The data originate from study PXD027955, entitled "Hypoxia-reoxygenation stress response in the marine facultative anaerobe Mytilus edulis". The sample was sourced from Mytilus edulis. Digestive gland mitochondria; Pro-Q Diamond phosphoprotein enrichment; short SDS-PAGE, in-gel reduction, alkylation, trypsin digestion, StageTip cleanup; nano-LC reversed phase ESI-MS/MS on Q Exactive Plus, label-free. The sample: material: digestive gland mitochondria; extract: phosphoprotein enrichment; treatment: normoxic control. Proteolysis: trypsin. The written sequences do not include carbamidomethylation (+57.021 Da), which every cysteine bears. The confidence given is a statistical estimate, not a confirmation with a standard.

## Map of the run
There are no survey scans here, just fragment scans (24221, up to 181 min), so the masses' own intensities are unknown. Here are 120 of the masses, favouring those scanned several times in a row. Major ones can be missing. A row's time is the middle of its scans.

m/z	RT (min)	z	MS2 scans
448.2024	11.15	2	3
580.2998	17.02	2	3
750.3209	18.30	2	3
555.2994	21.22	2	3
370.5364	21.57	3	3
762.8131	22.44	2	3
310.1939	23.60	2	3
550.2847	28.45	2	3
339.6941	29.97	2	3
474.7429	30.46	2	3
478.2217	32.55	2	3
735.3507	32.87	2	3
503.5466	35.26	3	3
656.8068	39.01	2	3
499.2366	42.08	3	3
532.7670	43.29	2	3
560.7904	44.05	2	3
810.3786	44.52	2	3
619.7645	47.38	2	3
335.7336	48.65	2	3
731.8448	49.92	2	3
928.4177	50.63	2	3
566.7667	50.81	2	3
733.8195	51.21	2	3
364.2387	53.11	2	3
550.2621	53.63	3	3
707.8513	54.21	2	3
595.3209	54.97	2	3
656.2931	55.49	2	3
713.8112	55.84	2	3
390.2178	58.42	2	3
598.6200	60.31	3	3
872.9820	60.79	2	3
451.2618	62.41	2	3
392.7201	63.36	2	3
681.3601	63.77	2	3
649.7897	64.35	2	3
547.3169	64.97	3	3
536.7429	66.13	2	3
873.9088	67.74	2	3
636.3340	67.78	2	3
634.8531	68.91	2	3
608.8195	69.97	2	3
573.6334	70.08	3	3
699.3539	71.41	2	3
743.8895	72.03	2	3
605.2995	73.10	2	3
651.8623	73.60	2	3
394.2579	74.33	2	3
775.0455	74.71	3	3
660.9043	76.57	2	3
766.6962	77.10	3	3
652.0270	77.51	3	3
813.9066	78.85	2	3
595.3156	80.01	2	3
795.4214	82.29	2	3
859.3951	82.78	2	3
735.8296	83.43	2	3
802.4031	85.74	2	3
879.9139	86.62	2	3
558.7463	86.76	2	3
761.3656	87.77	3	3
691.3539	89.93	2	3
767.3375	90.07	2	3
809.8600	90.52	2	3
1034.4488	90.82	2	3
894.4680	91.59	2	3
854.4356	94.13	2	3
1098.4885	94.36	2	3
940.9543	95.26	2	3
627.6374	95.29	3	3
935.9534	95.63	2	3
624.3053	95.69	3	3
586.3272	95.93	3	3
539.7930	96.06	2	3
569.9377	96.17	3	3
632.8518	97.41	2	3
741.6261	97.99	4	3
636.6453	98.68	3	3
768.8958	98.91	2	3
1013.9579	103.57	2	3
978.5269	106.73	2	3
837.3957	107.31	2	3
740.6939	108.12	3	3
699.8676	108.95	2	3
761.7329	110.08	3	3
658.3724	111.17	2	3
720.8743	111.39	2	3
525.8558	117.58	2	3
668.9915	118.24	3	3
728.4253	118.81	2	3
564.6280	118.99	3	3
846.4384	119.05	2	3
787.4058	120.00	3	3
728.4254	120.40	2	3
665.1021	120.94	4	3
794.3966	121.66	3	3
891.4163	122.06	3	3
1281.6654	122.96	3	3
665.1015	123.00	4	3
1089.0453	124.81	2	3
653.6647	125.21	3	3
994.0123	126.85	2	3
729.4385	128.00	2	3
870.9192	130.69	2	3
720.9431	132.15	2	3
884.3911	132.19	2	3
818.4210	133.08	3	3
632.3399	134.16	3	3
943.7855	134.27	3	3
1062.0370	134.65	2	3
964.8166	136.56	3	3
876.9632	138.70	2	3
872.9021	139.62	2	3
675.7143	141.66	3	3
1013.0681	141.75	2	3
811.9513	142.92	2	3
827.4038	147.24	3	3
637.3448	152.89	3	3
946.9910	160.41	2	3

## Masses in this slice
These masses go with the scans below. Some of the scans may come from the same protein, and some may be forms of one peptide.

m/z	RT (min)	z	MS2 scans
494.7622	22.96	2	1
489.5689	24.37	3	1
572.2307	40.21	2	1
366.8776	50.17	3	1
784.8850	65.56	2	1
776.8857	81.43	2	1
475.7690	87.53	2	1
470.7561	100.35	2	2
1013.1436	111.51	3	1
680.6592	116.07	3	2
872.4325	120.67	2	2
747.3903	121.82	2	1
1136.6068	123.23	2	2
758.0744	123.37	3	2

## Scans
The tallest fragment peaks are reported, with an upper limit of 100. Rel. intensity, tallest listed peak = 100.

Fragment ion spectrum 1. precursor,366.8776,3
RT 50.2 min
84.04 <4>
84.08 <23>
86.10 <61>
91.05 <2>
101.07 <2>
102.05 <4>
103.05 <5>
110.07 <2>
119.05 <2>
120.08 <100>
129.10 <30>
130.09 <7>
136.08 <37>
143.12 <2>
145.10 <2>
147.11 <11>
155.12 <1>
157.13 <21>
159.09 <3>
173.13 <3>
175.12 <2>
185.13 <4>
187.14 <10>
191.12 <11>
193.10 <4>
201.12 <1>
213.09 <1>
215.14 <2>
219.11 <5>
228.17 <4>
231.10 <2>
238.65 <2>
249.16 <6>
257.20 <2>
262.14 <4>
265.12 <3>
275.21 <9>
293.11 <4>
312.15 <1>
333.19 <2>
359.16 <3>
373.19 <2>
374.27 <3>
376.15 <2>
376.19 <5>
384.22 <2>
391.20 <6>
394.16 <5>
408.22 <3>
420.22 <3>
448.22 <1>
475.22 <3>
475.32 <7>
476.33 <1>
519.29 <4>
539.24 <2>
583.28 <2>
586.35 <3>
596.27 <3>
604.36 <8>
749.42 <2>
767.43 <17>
Putative peptide: FAIYETVKK
Reliability: high
Ion assignments:
84.04	imm. E-H2O
84.08	imm. K-NH3
86.10	imm. L/I
102.05	imm. E
120.08	imm. F
129.10	y1-H2O
130.09	y1-NH3
136.08	imm. Y
147.11	y1
157.13	internal-AI-CO
173.13	internal-TV-CO
185.13	internal-AI
191.12	a2
201.12	internal-TV
213.09	internal-ET-H2O
219.11	b2
228.17	internal-VK
231.10	internal-ET
257.20	y2-H2O
265.12	internal-YE-CO
275.21	y2
293.11	internal-YE
374.27	y3
376.15	internal-YET-H2O
384.22	y6++
394.16	internal-YET
475.32	y4
586.35	y5-H2O
604.36	y5
749.42	y6-H2O
767.43	y6

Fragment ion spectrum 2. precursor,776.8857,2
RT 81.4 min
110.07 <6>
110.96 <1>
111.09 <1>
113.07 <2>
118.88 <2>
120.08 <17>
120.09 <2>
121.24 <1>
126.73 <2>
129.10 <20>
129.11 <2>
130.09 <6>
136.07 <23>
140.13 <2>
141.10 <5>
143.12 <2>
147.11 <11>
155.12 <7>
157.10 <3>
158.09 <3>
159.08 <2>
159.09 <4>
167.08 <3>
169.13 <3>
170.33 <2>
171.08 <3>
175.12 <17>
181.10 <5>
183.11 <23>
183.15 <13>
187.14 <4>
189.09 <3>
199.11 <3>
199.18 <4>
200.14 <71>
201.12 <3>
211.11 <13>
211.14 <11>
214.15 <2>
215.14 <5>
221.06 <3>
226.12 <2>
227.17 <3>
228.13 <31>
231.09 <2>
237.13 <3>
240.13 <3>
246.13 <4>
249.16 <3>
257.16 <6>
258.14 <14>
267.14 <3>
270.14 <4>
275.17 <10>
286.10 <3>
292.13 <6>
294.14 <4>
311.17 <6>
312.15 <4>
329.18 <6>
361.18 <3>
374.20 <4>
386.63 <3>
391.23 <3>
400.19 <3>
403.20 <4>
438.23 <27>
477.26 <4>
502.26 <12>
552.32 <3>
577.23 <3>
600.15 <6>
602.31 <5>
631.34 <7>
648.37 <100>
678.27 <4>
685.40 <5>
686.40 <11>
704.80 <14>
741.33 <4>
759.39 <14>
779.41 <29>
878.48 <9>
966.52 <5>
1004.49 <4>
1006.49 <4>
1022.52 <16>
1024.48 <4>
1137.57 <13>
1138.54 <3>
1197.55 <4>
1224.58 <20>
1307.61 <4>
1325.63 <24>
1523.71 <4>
Putative peptide: NLTSDGSVMPLYQK
Reliability: high
Ion assignments:
129.10	y1-H2O
130.09	y1-NH3
136.07	imm. Y
147.11	y1
171.08	internal-TS-H2O
183.15	internal-PL-CO
187.14	internal-LT-CO
189.09	internal-TS
200.14	a2
211.11	b2-NH3
211.14	internal-PL
215.14	internal-LT
228.13	b2
257.16	y2-H2O
258.14	y2-NH3
275.17	y2
292.13	internal-YQ
311.17	b3-H2O
312.15	b3-NH3
329.18	b3
438.23	y3
502.26	internal-PLYQ
631.34	y5-NH3
648.37	y5
779.41	y6
878.48	y7
1022.52	y9
1224.58	y11
1325.63	y12

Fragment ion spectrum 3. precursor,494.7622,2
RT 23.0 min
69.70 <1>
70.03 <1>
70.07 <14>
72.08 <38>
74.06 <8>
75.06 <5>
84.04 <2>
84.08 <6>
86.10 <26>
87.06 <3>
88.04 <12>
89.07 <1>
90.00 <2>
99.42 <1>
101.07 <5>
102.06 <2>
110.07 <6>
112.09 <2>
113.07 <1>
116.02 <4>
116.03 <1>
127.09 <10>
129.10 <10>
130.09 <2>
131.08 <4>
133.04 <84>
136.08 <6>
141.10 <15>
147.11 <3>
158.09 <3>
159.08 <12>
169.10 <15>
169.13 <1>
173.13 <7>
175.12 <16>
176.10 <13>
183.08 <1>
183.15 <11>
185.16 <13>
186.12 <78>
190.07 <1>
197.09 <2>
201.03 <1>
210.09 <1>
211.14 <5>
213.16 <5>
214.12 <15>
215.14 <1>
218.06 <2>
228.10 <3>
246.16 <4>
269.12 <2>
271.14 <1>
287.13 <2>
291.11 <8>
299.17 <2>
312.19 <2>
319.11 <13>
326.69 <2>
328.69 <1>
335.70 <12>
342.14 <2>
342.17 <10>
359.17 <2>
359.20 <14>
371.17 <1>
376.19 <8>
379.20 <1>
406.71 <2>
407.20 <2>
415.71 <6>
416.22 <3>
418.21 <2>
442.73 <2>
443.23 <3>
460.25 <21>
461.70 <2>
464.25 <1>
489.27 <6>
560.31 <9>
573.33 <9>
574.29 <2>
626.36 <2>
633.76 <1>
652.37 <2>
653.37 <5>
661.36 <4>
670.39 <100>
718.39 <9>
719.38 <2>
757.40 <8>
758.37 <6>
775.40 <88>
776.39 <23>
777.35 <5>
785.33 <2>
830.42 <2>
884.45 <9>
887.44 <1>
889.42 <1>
Putative peptide: NVGGTALSNR
Reliability: high
Ion assignments:
72.08	imm. V
74.06	imm. T
86.10	imm. L/I
87.06	a1
112.09	imm. R-NH3
158.09	y1-NH3
175.12	y1
186.12	a2
197.09	b2-NH3
214.12	b2
271.14	b3
287.13	internal-GGTA
359.17	y3-NH3
376.19	y3
489.27	y4
560.31	y5
661.36	y6
718.39	y7
757.40	y8-H2O
758.37	y8-NH3
775.40	y8

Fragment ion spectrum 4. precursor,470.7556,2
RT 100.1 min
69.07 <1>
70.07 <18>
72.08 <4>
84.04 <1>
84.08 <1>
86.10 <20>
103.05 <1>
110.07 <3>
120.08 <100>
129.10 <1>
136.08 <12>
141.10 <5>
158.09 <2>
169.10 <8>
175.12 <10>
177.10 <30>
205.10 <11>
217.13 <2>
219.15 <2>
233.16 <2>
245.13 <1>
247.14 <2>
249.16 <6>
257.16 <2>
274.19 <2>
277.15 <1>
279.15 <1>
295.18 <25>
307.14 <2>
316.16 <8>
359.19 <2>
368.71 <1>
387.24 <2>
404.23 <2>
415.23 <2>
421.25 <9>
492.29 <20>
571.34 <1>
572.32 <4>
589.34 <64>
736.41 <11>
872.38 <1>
Putative peptide: GFFPAFVR
Reliability: high
Ion assignments:
70.07	imm. P
72.08	imm. V
120.08	imm. F
141.10	internal-PA-CO
158.09	y1-NH3
169.10	internal-PA
175.12	y1
177.10	a2
205.10	b2
217.13	internal-FP-CO
219.15	internal-FV-CO
245.13	internal-FP
247.14	internal-FV
257.16	y2-NH3
274.19	y2
295.18	y5++
316.16	internal-FPA
368.71	y6++
404.23	y3-NH3
415.23	internal-PAFV
421.25	y3
492.29	y4
572.32	y5-NH3
589.34	y5
736.41	y6

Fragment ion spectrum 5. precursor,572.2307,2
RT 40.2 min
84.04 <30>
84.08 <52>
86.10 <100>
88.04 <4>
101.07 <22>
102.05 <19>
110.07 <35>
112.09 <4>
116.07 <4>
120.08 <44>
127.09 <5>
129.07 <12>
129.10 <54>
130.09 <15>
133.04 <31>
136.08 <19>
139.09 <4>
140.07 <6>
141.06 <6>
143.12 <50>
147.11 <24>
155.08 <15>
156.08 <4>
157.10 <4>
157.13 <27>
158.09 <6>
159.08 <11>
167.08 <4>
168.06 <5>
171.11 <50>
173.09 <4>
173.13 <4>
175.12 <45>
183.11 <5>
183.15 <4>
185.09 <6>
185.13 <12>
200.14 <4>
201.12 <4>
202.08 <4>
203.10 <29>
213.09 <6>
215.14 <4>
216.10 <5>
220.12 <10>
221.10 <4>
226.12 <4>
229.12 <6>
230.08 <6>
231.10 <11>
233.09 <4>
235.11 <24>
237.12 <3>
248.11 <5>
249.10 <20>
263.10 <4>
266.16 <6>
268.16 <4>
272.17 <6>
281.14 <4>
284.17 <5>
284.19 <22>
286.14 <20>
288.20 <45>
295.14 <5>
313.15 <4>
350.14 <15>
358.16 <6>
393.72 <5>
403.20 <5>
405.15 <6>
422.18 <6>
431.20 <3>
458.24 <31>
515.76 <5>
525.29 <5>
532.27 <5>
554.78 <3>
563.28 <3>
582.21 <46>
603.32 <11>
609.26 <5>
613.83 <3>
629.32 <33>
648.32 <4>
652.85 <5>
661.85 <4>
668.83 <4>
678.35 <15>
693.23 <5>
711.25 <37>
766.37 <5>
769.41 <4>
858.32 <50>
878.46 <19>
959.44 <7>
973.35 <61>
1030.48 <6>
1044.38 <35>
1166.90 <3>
Putative peptide: VADFECSCR
Reliability: high
Ion assignments:
84.04	imm. E-H2O
88.04	imm. D
102.05	imm. E
112.09	imm. R-NH3
120.08	imm. F
133.04	imm. C(cam)
143.12	a2
158.09	y1-NH3
171.11	b2
175.12	y1
286.14	b3
405.15	y3-NH3
422.18	y3
582.21	y4
711.25	y5
858.32	y6
973.35	y7
1044.38	y8

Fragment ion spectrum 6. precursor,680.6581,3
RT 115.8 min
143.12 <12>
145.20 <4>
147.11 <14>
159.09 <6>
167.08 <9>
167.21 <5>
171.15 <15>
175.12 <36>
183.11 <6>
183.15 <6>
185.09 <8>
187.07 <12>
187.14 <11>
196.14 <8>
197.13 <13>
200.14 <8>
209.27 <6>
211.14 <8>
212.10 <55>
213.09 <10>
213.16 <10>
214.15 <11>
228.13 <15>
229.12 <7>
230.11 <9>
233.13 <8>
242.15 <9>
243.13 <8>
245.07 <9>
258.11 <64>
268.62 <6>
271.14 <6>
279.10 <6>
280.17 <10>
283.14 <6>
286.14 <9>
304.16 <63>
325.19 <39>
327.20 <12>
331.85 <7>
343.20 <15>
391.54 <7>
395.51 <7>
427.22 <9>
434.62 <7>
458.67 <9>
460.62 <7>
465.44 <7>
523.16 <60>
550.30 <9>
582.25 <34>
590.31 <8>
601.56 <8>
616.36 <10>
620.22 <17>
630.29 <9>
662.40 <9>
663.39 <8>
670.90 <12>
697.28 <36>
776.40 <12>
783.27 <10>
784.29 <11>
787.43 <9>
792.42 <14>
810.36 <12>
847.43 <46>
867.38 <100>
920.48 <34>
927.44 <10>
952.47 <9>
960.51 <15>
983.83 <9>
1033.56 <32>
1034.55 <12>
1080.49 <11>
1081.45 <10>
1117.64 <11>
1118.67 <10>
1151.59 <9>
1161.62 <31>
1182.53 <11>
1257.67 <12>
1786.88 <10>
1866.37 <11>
Putative peptide: M(+15.99)M(+15.99)NNPYPSILACAVDIAK
Reliability: fairly high
Ion assignments:
147.11	y1
200.14	y2-H2O
523.16	b4
616.36	y6
620.22	b5
776.40	y7
783.27	b6
847.43	y8
960.51	y9
1257.67	y12
Probably mixed in: ADALPNIYTNVGLDYDER (3+, m/z 680.33): y1 175.12, b2 187.07, b3 258.11, y2 304.16, y4 582.25, y5 697.28, y6 810.36, y7 867.38, y9 1080.49

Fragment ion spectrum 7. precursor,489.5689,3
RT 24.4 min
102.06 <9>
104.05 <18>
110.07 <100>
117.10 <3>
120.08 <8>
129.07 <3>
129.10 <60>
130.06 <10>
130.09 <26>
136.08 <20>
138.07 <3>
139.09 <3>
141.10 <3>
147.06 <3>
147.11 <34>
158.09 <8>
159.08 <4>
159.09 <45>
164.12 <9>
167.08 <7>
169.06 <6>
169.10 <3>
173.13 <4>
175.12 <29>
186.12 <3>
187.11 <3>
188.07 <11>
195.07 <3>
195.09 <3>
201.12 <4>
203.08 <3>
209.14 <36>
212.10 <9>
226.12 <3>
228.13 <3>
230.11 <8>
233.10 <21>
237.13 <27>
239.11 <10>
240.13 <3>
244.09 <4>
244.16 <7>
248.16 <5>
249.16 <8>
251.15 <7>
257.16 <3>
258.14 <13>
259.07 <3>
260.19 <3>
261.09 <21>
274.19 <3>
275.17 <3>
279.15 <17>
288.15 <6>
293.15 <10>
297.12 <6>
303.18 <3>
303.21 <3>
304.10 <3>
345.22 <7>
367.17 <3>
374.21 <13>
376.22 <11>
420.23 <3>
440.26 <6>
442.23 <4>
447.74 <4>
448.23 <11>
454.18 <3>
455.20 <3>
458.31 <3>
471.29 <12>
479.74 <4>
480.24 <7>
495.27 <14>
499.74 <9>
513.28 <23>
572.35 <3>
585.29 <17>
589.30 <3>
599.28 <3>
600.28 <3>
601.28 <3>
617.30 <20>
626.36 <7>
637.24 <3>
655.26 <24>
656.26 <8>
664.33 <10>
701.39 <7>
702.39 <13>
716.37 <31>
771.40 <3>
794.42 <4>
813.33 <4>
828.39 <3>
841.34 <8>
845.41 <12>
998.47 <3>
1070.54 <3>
Putative peptide: HVCGSNWIHTQK
Reliability: high
Ion assignments:
110.07	imm. H
129.10	y1-H2O
130.09	y1-NH3
147.11	y1
159.09	imm. W
209.14	a2
237.13	b2
257.16	y2-H2O
258.14	y2-NH3
275.17	y2
367.17	internal-HTQ
376.22	y3
454.18	b4
495.27	y4-H2O
513.28	y4
626.36	y5
637.24	b6-H2O
655.26	b6
794.42	y6-H2O
841.34	b7
1070.54	y9

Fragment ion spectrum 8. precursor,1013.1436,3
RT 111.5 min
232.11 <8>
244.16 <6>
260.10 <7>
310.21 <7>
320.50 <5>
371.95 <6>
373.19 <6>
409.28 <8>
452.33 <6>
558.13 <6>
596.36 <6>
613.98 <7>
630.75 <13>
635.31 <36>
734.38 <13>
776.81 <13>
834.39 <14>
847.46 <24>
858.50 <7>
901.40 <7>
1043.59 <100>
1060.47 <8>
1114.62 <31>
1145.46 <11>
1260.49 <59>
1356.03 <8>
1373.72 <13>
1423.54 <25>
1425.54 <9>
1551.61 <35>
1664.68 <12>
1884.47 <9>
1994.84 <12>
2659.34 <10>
Putative peptide: RPVSCWDEDDYQICVAPVLVCTQVK
Reliability: fairly high
Ion assignments:
232.11	internal-CV-CO
260.10	internal-CV
310.21	internal-PVL
409.28	internal-PVLV
630.75	b10++
635.31	y5
734.38	y6
847.46	y7
901.40	b7
1043.59	y9
1114.62	y10
1145.46	b9
1260.49	b10
1373.72	y12
1423.54	b11
1551.61	b12
1664.68	b13
1994.84	b16

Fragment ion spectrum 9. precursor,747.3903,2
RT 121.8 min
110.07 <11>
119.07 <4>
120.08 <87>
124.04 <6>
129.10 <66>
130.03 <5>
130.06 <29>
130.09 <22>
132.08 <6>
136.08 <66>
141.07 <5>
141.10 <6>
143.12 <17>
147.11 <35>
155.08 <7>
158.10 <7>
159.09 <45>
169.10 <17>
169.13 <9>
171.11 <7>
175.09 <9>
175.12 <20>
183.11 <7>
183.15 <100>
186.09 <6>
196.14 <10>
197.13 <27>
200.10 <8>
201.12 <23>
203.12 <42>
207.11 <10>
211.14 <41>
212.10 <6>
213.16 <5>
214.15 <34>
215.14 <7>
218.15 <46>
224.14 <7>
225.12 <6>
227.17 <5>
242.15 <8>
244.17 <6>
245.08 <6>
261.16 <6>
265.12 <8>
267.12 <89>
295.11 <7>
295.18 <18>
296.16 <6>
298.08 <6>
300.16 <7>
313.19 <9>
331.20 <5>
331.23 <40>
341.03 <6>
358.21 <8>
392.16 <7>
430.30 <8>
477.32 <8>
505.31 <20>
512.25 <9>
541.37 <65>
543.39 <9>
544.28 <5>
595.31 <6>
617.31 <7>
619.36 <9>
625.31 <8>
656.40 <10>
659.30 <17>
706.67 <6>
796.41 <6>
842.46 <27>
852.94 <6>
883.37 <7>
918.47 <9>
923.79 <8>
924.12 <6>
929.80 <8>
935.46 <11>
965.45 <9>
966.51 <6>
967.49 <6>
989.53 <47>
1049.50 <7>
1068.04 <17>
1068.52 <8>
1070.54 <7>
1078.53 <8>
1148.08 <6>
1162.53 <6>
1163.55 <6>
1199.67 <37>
Putative peptide: M(+15.99)FPLFADDPILAK
Reliability: high
Ion assignments:
120.08	imm. F
129.10	y1-H2O
130.09	y1-NH3
147.11	y1
201.12	y2-NH3
218.15	y2
267.12	a2
295.11	b2
331.23	y3
358.21	internal-FPL
392.16	b3
541.37	y5
656.40	y6
842.46	y8
989.53	y9
1163.55	b10
1199.67	y11

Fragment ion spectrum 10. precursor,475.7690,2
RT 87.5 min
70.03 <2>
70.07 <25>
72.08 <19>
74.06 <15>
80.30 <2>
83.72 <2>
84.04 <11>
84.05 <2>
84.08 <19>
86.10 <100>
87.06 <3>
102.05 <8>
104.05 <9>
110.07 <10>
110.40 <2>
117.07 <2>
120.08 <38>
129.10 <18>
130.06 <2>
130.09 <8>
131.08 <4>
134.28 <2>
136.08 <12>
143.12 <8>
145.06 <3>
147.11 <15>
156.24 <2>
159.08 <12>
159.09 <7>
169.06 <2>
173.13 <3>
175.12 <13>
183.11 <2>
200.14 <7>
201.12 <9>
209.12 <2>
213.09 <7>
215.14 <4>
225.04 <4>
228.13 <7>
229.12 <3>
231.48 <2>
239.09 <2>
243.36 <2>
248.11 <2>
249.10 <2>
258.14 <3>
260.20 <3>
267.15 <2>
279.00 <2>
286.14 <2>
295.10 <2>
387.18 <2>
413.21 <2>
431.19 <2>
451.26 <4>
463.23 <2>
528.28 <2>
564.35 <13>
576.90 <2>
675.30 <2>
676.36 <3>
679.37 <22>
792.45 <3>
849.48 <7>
Putative peptide: TGLDLYLR
Reliability: low
Close rivals: TGIDLYLR, low
These differ only by I and L, which have the same mass.
Ion assignments under the best match:
74.06	a1
86.10	imm. L/I
131.08	a2
136.08	imm. Y
159.08	b2
175.12	y1
286.14	internal-GLD
451.26	y3
564.35	y4
679.37	y5
792.45	y6
849.48	y7

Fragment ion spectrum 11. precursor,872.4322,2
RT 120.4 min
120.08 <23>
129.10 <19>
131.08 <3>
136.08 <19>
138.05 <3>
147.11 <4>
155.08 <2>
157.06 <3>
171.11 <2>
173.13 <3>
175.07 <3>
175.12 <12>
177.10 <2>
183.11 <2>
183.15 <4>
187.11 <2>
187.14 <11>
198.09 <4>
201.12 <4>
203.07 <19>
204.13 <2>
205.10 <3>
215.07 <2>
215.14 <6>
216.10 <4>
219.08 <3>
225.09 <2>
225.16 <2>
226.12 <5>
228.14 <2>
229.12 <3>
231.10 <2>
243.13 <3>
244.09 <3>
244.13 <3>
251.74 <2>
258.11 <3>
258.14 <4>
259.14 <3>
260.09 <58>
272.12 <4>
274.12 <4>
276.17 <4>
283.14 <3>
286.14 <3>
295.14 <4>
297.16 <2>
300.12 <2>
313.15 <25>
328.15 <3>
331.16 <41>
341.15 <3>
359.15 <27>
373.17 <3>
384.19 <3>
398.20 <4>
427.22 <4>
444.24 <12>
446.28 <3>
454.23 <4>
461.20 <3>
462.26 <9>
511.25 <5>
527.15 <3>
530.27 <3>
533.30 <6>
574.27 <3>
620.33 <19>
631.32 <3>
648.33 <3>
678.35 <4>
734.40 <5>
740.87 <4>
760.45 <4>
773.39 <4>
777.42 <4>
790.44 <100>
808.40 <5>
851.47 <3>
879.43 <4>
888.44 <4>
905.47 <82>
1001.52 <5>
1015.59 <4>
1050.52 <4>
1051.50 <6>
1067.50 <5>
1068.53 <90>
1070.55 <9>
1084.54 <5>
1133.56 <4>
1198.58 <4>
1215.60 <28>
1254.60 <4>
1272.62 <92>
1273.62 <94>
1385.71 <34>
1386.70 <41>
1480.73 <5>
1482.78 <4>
Putative peptide: SDGVLGFYN(+0.98)GLSASVTR
Reliability: high
Ion assignments:
120.08	imm. F
136.08	imm. Y
171.11	internal-LG
173.13	internal-LS-CO
175.07	a2
175.12	y1
177.10	internal-GF-CO
183.11	internal-LS-H2O
187.11	internal-SV
201.12	internal-LS
203.07	b2
205.10	internal-GF
258.14	internal-GLS
259.14	y2-NH3
260.09	b3
272.12	internal-DGV
276.17	y2
286.14	internal-N(+0.98)GL
331.16	a4
341.15	b4-H2O
359.15	b4
373.17	internal-N(+0.98)GLS
454.23	b5-H2O
462.26	y4
511.25	b6-H2O
533.30	y5
620.33	y6
790.44	y8
888.44	y9-NH3
905.47	y9
1050.52	y10-H2O
1051.50	y10-NH3
1068.53	y10
1215.60	y11
1254.60	y12-H2O
1272.62	y12
1273.62	y12 isotope
1385.71	y13
1386.70	y13 isotope

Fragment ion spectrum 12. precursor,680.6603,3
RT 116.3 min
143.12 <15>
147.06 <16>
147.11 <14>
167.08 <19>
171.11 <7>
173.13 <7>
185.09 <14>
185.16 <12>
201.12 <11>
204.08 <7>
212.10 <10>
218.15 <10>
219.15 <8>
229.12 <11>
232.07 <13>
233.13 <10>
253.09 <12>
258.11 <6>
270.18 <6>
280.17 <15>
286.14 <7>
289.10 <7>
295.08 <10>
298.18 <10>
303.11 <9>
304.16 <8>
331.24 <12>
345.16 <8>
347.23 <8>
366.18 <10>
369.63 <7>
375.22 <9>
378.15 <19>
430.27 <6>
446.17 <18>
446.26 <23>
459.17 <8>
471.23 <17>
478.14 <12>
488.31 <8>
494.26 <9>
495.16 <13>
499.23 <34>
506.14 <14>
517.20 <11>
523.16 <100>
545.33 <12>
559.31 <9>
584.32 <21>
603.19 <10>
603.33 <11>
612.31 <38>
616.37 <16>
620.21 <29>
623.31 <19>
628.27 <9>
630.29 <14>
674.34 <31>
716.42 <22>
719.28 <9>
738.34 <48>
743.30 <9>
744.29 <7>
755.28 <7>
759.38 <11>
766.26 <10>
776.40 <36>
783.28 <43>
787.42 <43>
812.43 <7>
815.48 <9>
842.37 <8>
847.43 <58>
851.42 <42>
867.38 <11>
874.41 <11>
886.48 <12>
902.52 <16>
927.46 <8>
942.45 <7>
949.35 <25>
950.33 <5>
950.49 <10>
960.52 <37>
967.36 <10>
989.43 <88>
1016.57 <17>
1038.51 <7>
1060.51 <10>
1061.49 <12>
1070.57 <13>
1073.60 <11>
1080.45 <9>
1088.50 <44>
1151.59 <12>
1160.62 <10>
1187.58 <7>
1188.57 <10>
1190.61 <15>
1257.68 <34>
Same precursor as scan 6. Shared peaks include scan 6's b5, b6, y1, y6, y7, y8, y9 and y12.
Putative peptide: M(+15.99)M(+15.99)NNPYPSILACAVDIAK
Reliability: high
Ion assignments:
147.11	y1
201.12	y2-NH3
218.15	y2
280.17	internal-PSI-H2O
286.14	internal-AVD
295.08	b2
298.18	internal-PSI
303.11	internal-ACA
331.24	y3
345.16	internal-LAC
446.17	internal-CAVD
446.26	y4
459.17	b4-CH4SO
506.14	b4-NH3
523.16	b4
545.33	y5
603.19	b5-NH3
616.37	y6
620.21	b5
719.28	b6-CH4SO
755.28	a6
759.38	y7-NH3
766.26	b6-NH3
776.40	y7
783.28	b6
847.43	y8
949.35	b8-H2O
950.33	b8-NH3
960.52	y9
967.36	b8
1073.60	y10
1080.45	b9
1160.62	y11
1257.68	y12

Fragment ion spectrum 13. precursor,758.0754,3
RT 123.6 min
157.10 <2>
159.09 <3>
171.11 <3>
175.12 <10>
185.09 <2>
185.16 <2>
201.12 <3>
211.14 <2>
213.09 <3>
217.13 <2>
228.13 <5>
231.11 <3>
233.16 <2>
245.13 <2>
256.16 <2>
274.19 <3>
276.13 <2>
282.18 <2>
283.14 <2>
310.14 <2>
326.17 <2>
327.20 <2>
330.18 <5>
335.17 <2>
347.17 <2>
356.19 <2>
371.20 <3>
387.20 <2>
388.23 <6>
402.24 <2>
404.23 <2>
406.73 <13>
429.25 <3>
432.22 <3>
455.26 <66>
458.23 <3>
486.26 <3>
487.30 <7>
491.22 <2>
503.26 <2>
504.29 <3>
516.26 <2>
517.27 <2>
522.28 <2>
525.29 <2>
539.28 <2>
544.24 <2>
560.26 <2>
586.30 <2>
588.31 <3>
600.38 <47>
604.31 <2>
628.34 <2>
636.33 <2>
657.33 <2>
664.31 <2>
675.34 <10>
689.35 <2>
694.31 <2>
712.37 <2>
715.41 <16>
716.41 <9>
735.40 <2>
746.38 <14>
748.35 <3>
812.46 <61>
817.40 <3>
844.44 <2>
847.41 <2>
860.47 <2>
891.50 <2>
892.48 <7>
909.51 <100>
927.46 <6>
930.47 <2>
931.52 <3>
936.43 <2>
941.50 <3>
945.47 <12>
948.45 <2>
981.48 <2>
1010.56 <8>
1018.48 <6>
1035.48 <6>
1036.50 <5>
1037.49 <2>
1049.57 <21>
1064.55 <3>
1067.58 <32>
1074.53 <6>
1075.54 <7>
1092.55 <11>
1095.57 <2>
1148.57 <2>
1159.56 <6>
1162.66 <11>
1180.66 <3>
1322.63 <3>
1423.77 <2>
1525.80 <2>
Putative peptide: VGVAGFAGATGGFIGTPPDLVNVR
Reliability: high
Ion assignments:
157.10	b2
171.11	internal-VA
175.12	y1
185.09	internal-PD-CO
213.09	internal-PD
228.13	internal-GVA
256.16	b3
274.19	y2
276.13	internal-AGF
310.14	internal-PPD
326.17	internal-PDL
327.20	b4
347.17	internal-AGFA
371.20	y3-NH3
388.23	y3
406.73	y7++
455.26	y8++
487.30	y4
525.29	y10-H2O++
539.28	internal-PDLVN
600.38	y5
636.33	internal-PPDLVN
712.37	b9-H2O
715.41	y6
812.46	y7
891.50	y8-H2O
892.48	y8-NH3
909.51	y8
927.46	b12-H2O
945.47	b12
1010.56	y9
1049.57	y10-H2O
1064.55	a13
1067.58	y10
1074.53	b13-H2O
1075.54	b13-H2O isotope
1092.55	b13
1162.66	y11-H2O
1180.66	y11
1423.77	y14-H2O
1525.80	y15-NH3

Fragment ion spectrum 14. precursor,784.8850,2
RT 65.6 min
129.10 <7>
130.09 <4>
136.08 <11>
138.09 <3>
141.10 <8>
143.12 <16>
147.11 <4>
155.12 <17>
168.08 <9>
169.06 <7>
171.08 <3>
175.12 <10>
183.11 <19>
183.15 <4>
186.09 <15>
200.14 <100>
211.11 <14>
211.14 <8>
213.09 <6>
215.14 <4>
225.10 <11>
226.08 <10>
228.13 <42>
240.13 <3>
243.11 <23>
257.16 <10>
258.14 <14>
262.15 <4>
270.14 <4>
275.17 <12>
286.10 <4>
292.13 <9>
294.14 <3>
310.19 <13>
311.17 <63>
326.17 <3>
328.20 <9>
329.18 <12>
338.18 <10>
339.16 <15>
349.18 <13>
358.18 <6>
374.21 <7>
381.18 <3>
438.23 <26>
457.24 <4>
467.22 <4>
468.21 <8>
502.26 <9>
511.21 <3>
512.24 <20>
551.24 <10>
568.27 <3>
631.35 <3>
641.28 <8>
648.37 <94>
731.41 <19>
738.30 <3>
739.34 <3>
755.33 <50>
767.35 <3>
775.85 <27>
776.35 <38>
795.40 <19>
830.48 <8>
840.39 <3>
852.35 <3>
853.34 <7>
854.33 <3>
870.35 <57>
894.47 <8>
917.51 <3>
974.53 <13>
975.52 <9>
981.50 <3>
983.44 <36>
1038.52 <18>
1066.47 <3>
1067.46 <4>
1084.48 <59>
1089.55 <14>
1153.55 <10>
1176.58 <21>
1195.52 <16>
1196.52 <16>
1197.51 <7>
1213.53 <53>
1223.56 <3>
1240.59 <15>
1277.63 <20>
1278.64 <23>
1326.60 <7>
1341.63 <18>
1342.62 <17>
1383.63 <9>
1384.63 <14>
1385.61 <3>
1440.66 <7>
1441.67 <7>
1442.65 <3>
Relative to scan 2, the neutral mass is about 16.00 Da heavier. Recurring here: that scan's b2, b3, y1, y2, y3 and y5. Shifted by that mass: scan 2's y6 to 795.40, y7 to 894.47, y9 to 1038.52, y11 to 1240.59, y12 to 1341.63.
Putative peptide: NLTSDGSVM(+15.99)PLYQK
Reliability: high
Ion assignments:
129.10	y1-H2O
130.09	y1-NH3
136.08	imm. Y
147.11	y1
200.14	a2
211.11	b2-NH3
228.13	b2
257.16	y2-H2O
258.14	y2-NH3
275.17	y2
311.17	b3-H2O
329.18	b3
358.18	internal-M(+15.99)PL
374.21	internal-PLY
438.23	y3
457.24	internal-VM(+15.99)PL
502.26	internal-PLYQ
568.27	y10-H2O++
631.35	y5-NH3
648.37	y5
731.41	y6-CH4SO
795.40	y6
830.48	y7-CH4SO
894.47	y7
974.53	y9-CH4SO
981.50	y8
1038.52	y9
1089.55	y10-CH4SO
1153.55	y10
1176.58	y11-CH4SO
1223.56	y11-NH3
1240.59	y11
1277.63	y12-CH4SO
1278.64	y12-CH4SO isotope
1341.63	y12

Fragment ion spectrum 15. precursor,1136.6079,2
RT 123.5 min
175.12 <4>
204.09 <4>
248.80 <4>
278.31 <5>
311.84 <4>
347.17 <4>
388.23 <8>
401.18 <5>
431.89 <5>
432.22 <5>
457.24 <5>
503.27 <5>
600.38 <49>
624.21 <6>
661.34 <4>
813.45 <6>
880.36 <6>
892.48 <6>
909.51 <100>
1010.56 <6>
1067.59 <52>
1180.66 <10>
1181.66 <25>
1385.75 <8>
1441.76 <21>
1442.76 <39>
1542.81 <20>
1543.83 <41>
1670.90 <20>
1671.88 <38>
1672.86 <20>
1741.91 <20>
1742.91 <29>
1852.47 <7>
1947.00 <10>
The same neutral mass as scan 13, in a different charge state and at about the same time. Recurring here: that scan's y1, y3, y5, y8, y9, y10 and y11.
Putative peptide: VGVAGFAGATGGFIGTPPDLVNVR
Reliability: fairly high
Ion assignments:
175.12	y1
347.17	internal-AGFA
388.23	y3
600.38	y5
892.48	y8-NH3
909.51	y8
1010.56	y9
1067.59	y10
1180.66	y11
1441.76	y14
1442.76	b17-H2O
1542.81	y15
1670.90	y17
1672.86	b19
1741.91	y18
1742.91	y18 isotope

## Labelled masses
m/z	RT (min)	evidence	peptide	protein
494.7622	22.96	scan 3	NVGGTALSNR	N-acetyltransferase domain-containing protein (A0A8S3QDC0)
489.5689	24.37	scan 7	HVCGSNWIHTQK	ADPGK (A0A8S3THE2)
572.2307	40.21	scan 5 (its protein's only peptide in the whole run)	VADFECSCR	Uncharacterized protein (A0A8S3PZB3) (rests on one peptide)
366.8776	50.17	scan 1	FAIYETVKK	Protein HID1,Mitochondrial dicarboxylate carrier,Mitochondrial dicarboxylate transporter (A0A8S3TBQ1)
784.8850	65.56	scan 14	NLTSDGSVM(+15.99)PLYQK	Protein HID1,Mitochondrial dicarboxylate carrier,Mitochondrial dicarboxylate transporter (A0A8S3TBQ1)
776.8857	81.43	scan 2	NLTSDGSVMPLYQK	Protein HID1,Mitochondrial dicarboxylate carrier,Mitochondrial dicarboxylate transporter (A0A8S3TBQ1)
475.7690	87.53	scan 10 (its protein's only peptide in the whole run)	TGLDLYLR (I or L uncertain)	TBCD (A0A8S3QP85) (rests on one peptide)
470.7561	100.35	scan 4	GFFPAFVR	Protein HID1,Mitochondrial dicarboxylate carrier,Mitochondrial dicarboxylate transporter (A0A8S3TBQ1)
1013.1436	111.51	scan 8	RPVSCWDEDDYQICVAPVLVCTQVK	ADPGK (A0A8S3THE2)
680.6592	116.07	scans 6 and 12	M(+15.99)M(+15.99)NNPYPSILACAVDIAK	Protein HID1,Mitochondrial dicarboxylate carrier,Mitochondrial dicarboxylate transporter (A0A8S3TBQ1)
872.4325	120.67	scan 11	SDGVLGFYN(+0.98)GLSASVTR	Protein HID1,Mitochondrial dicarboxylate carrier,Mitochondrial dicarboxylate transporter (A0A8S3TBQ1)
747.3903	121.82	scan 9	M(+15.99)FPLFADDPILAK	N-acetyltransferase domain-containing protein (A0A8S3QDC0)
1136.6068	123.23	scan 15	VGVAGFAGATGGFIGTPPDLVNVR	Protein HID1,Mitochondrial dicarboxylate carrier,Mitochondrial dicarboxylate transporter (A0A8S3TBQ1)
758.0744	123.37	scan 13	VGVAGFAGATGGFIGTPPDLVNVR	Protein HID1,Mitochondrial dicarboxylate carrier,Mitochondrial dicarboxylate transporter (A0A8S3TBQ1)

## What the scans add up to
- Scans 1, 2, 4, 6, 11, 12, 13, 14 and 15: 6 peptides of Protein HID1,Mitochondrial dicarboxylate carrier,Mitochondrial dicarboxylate transporter (MEDL_43904, A0A8S3TBQ1). These scans cover residues 56-72, 81-127, 228-245 and 254-261 of its 1084 residues.
- Scans 3 and 9: 2 peptides of N-acetyltransferase domain-containing protein (MEDL_9065, A0A8S3QDC0). These scans cover residues 92-101 and 201-213 of its 282 residues.
- Scans 7 and 8: 2 peptides of ADPGK (MEDL_43337, A0A8S3THE2). These scans cover residues 396-407 and 433-457 of its 476 residues.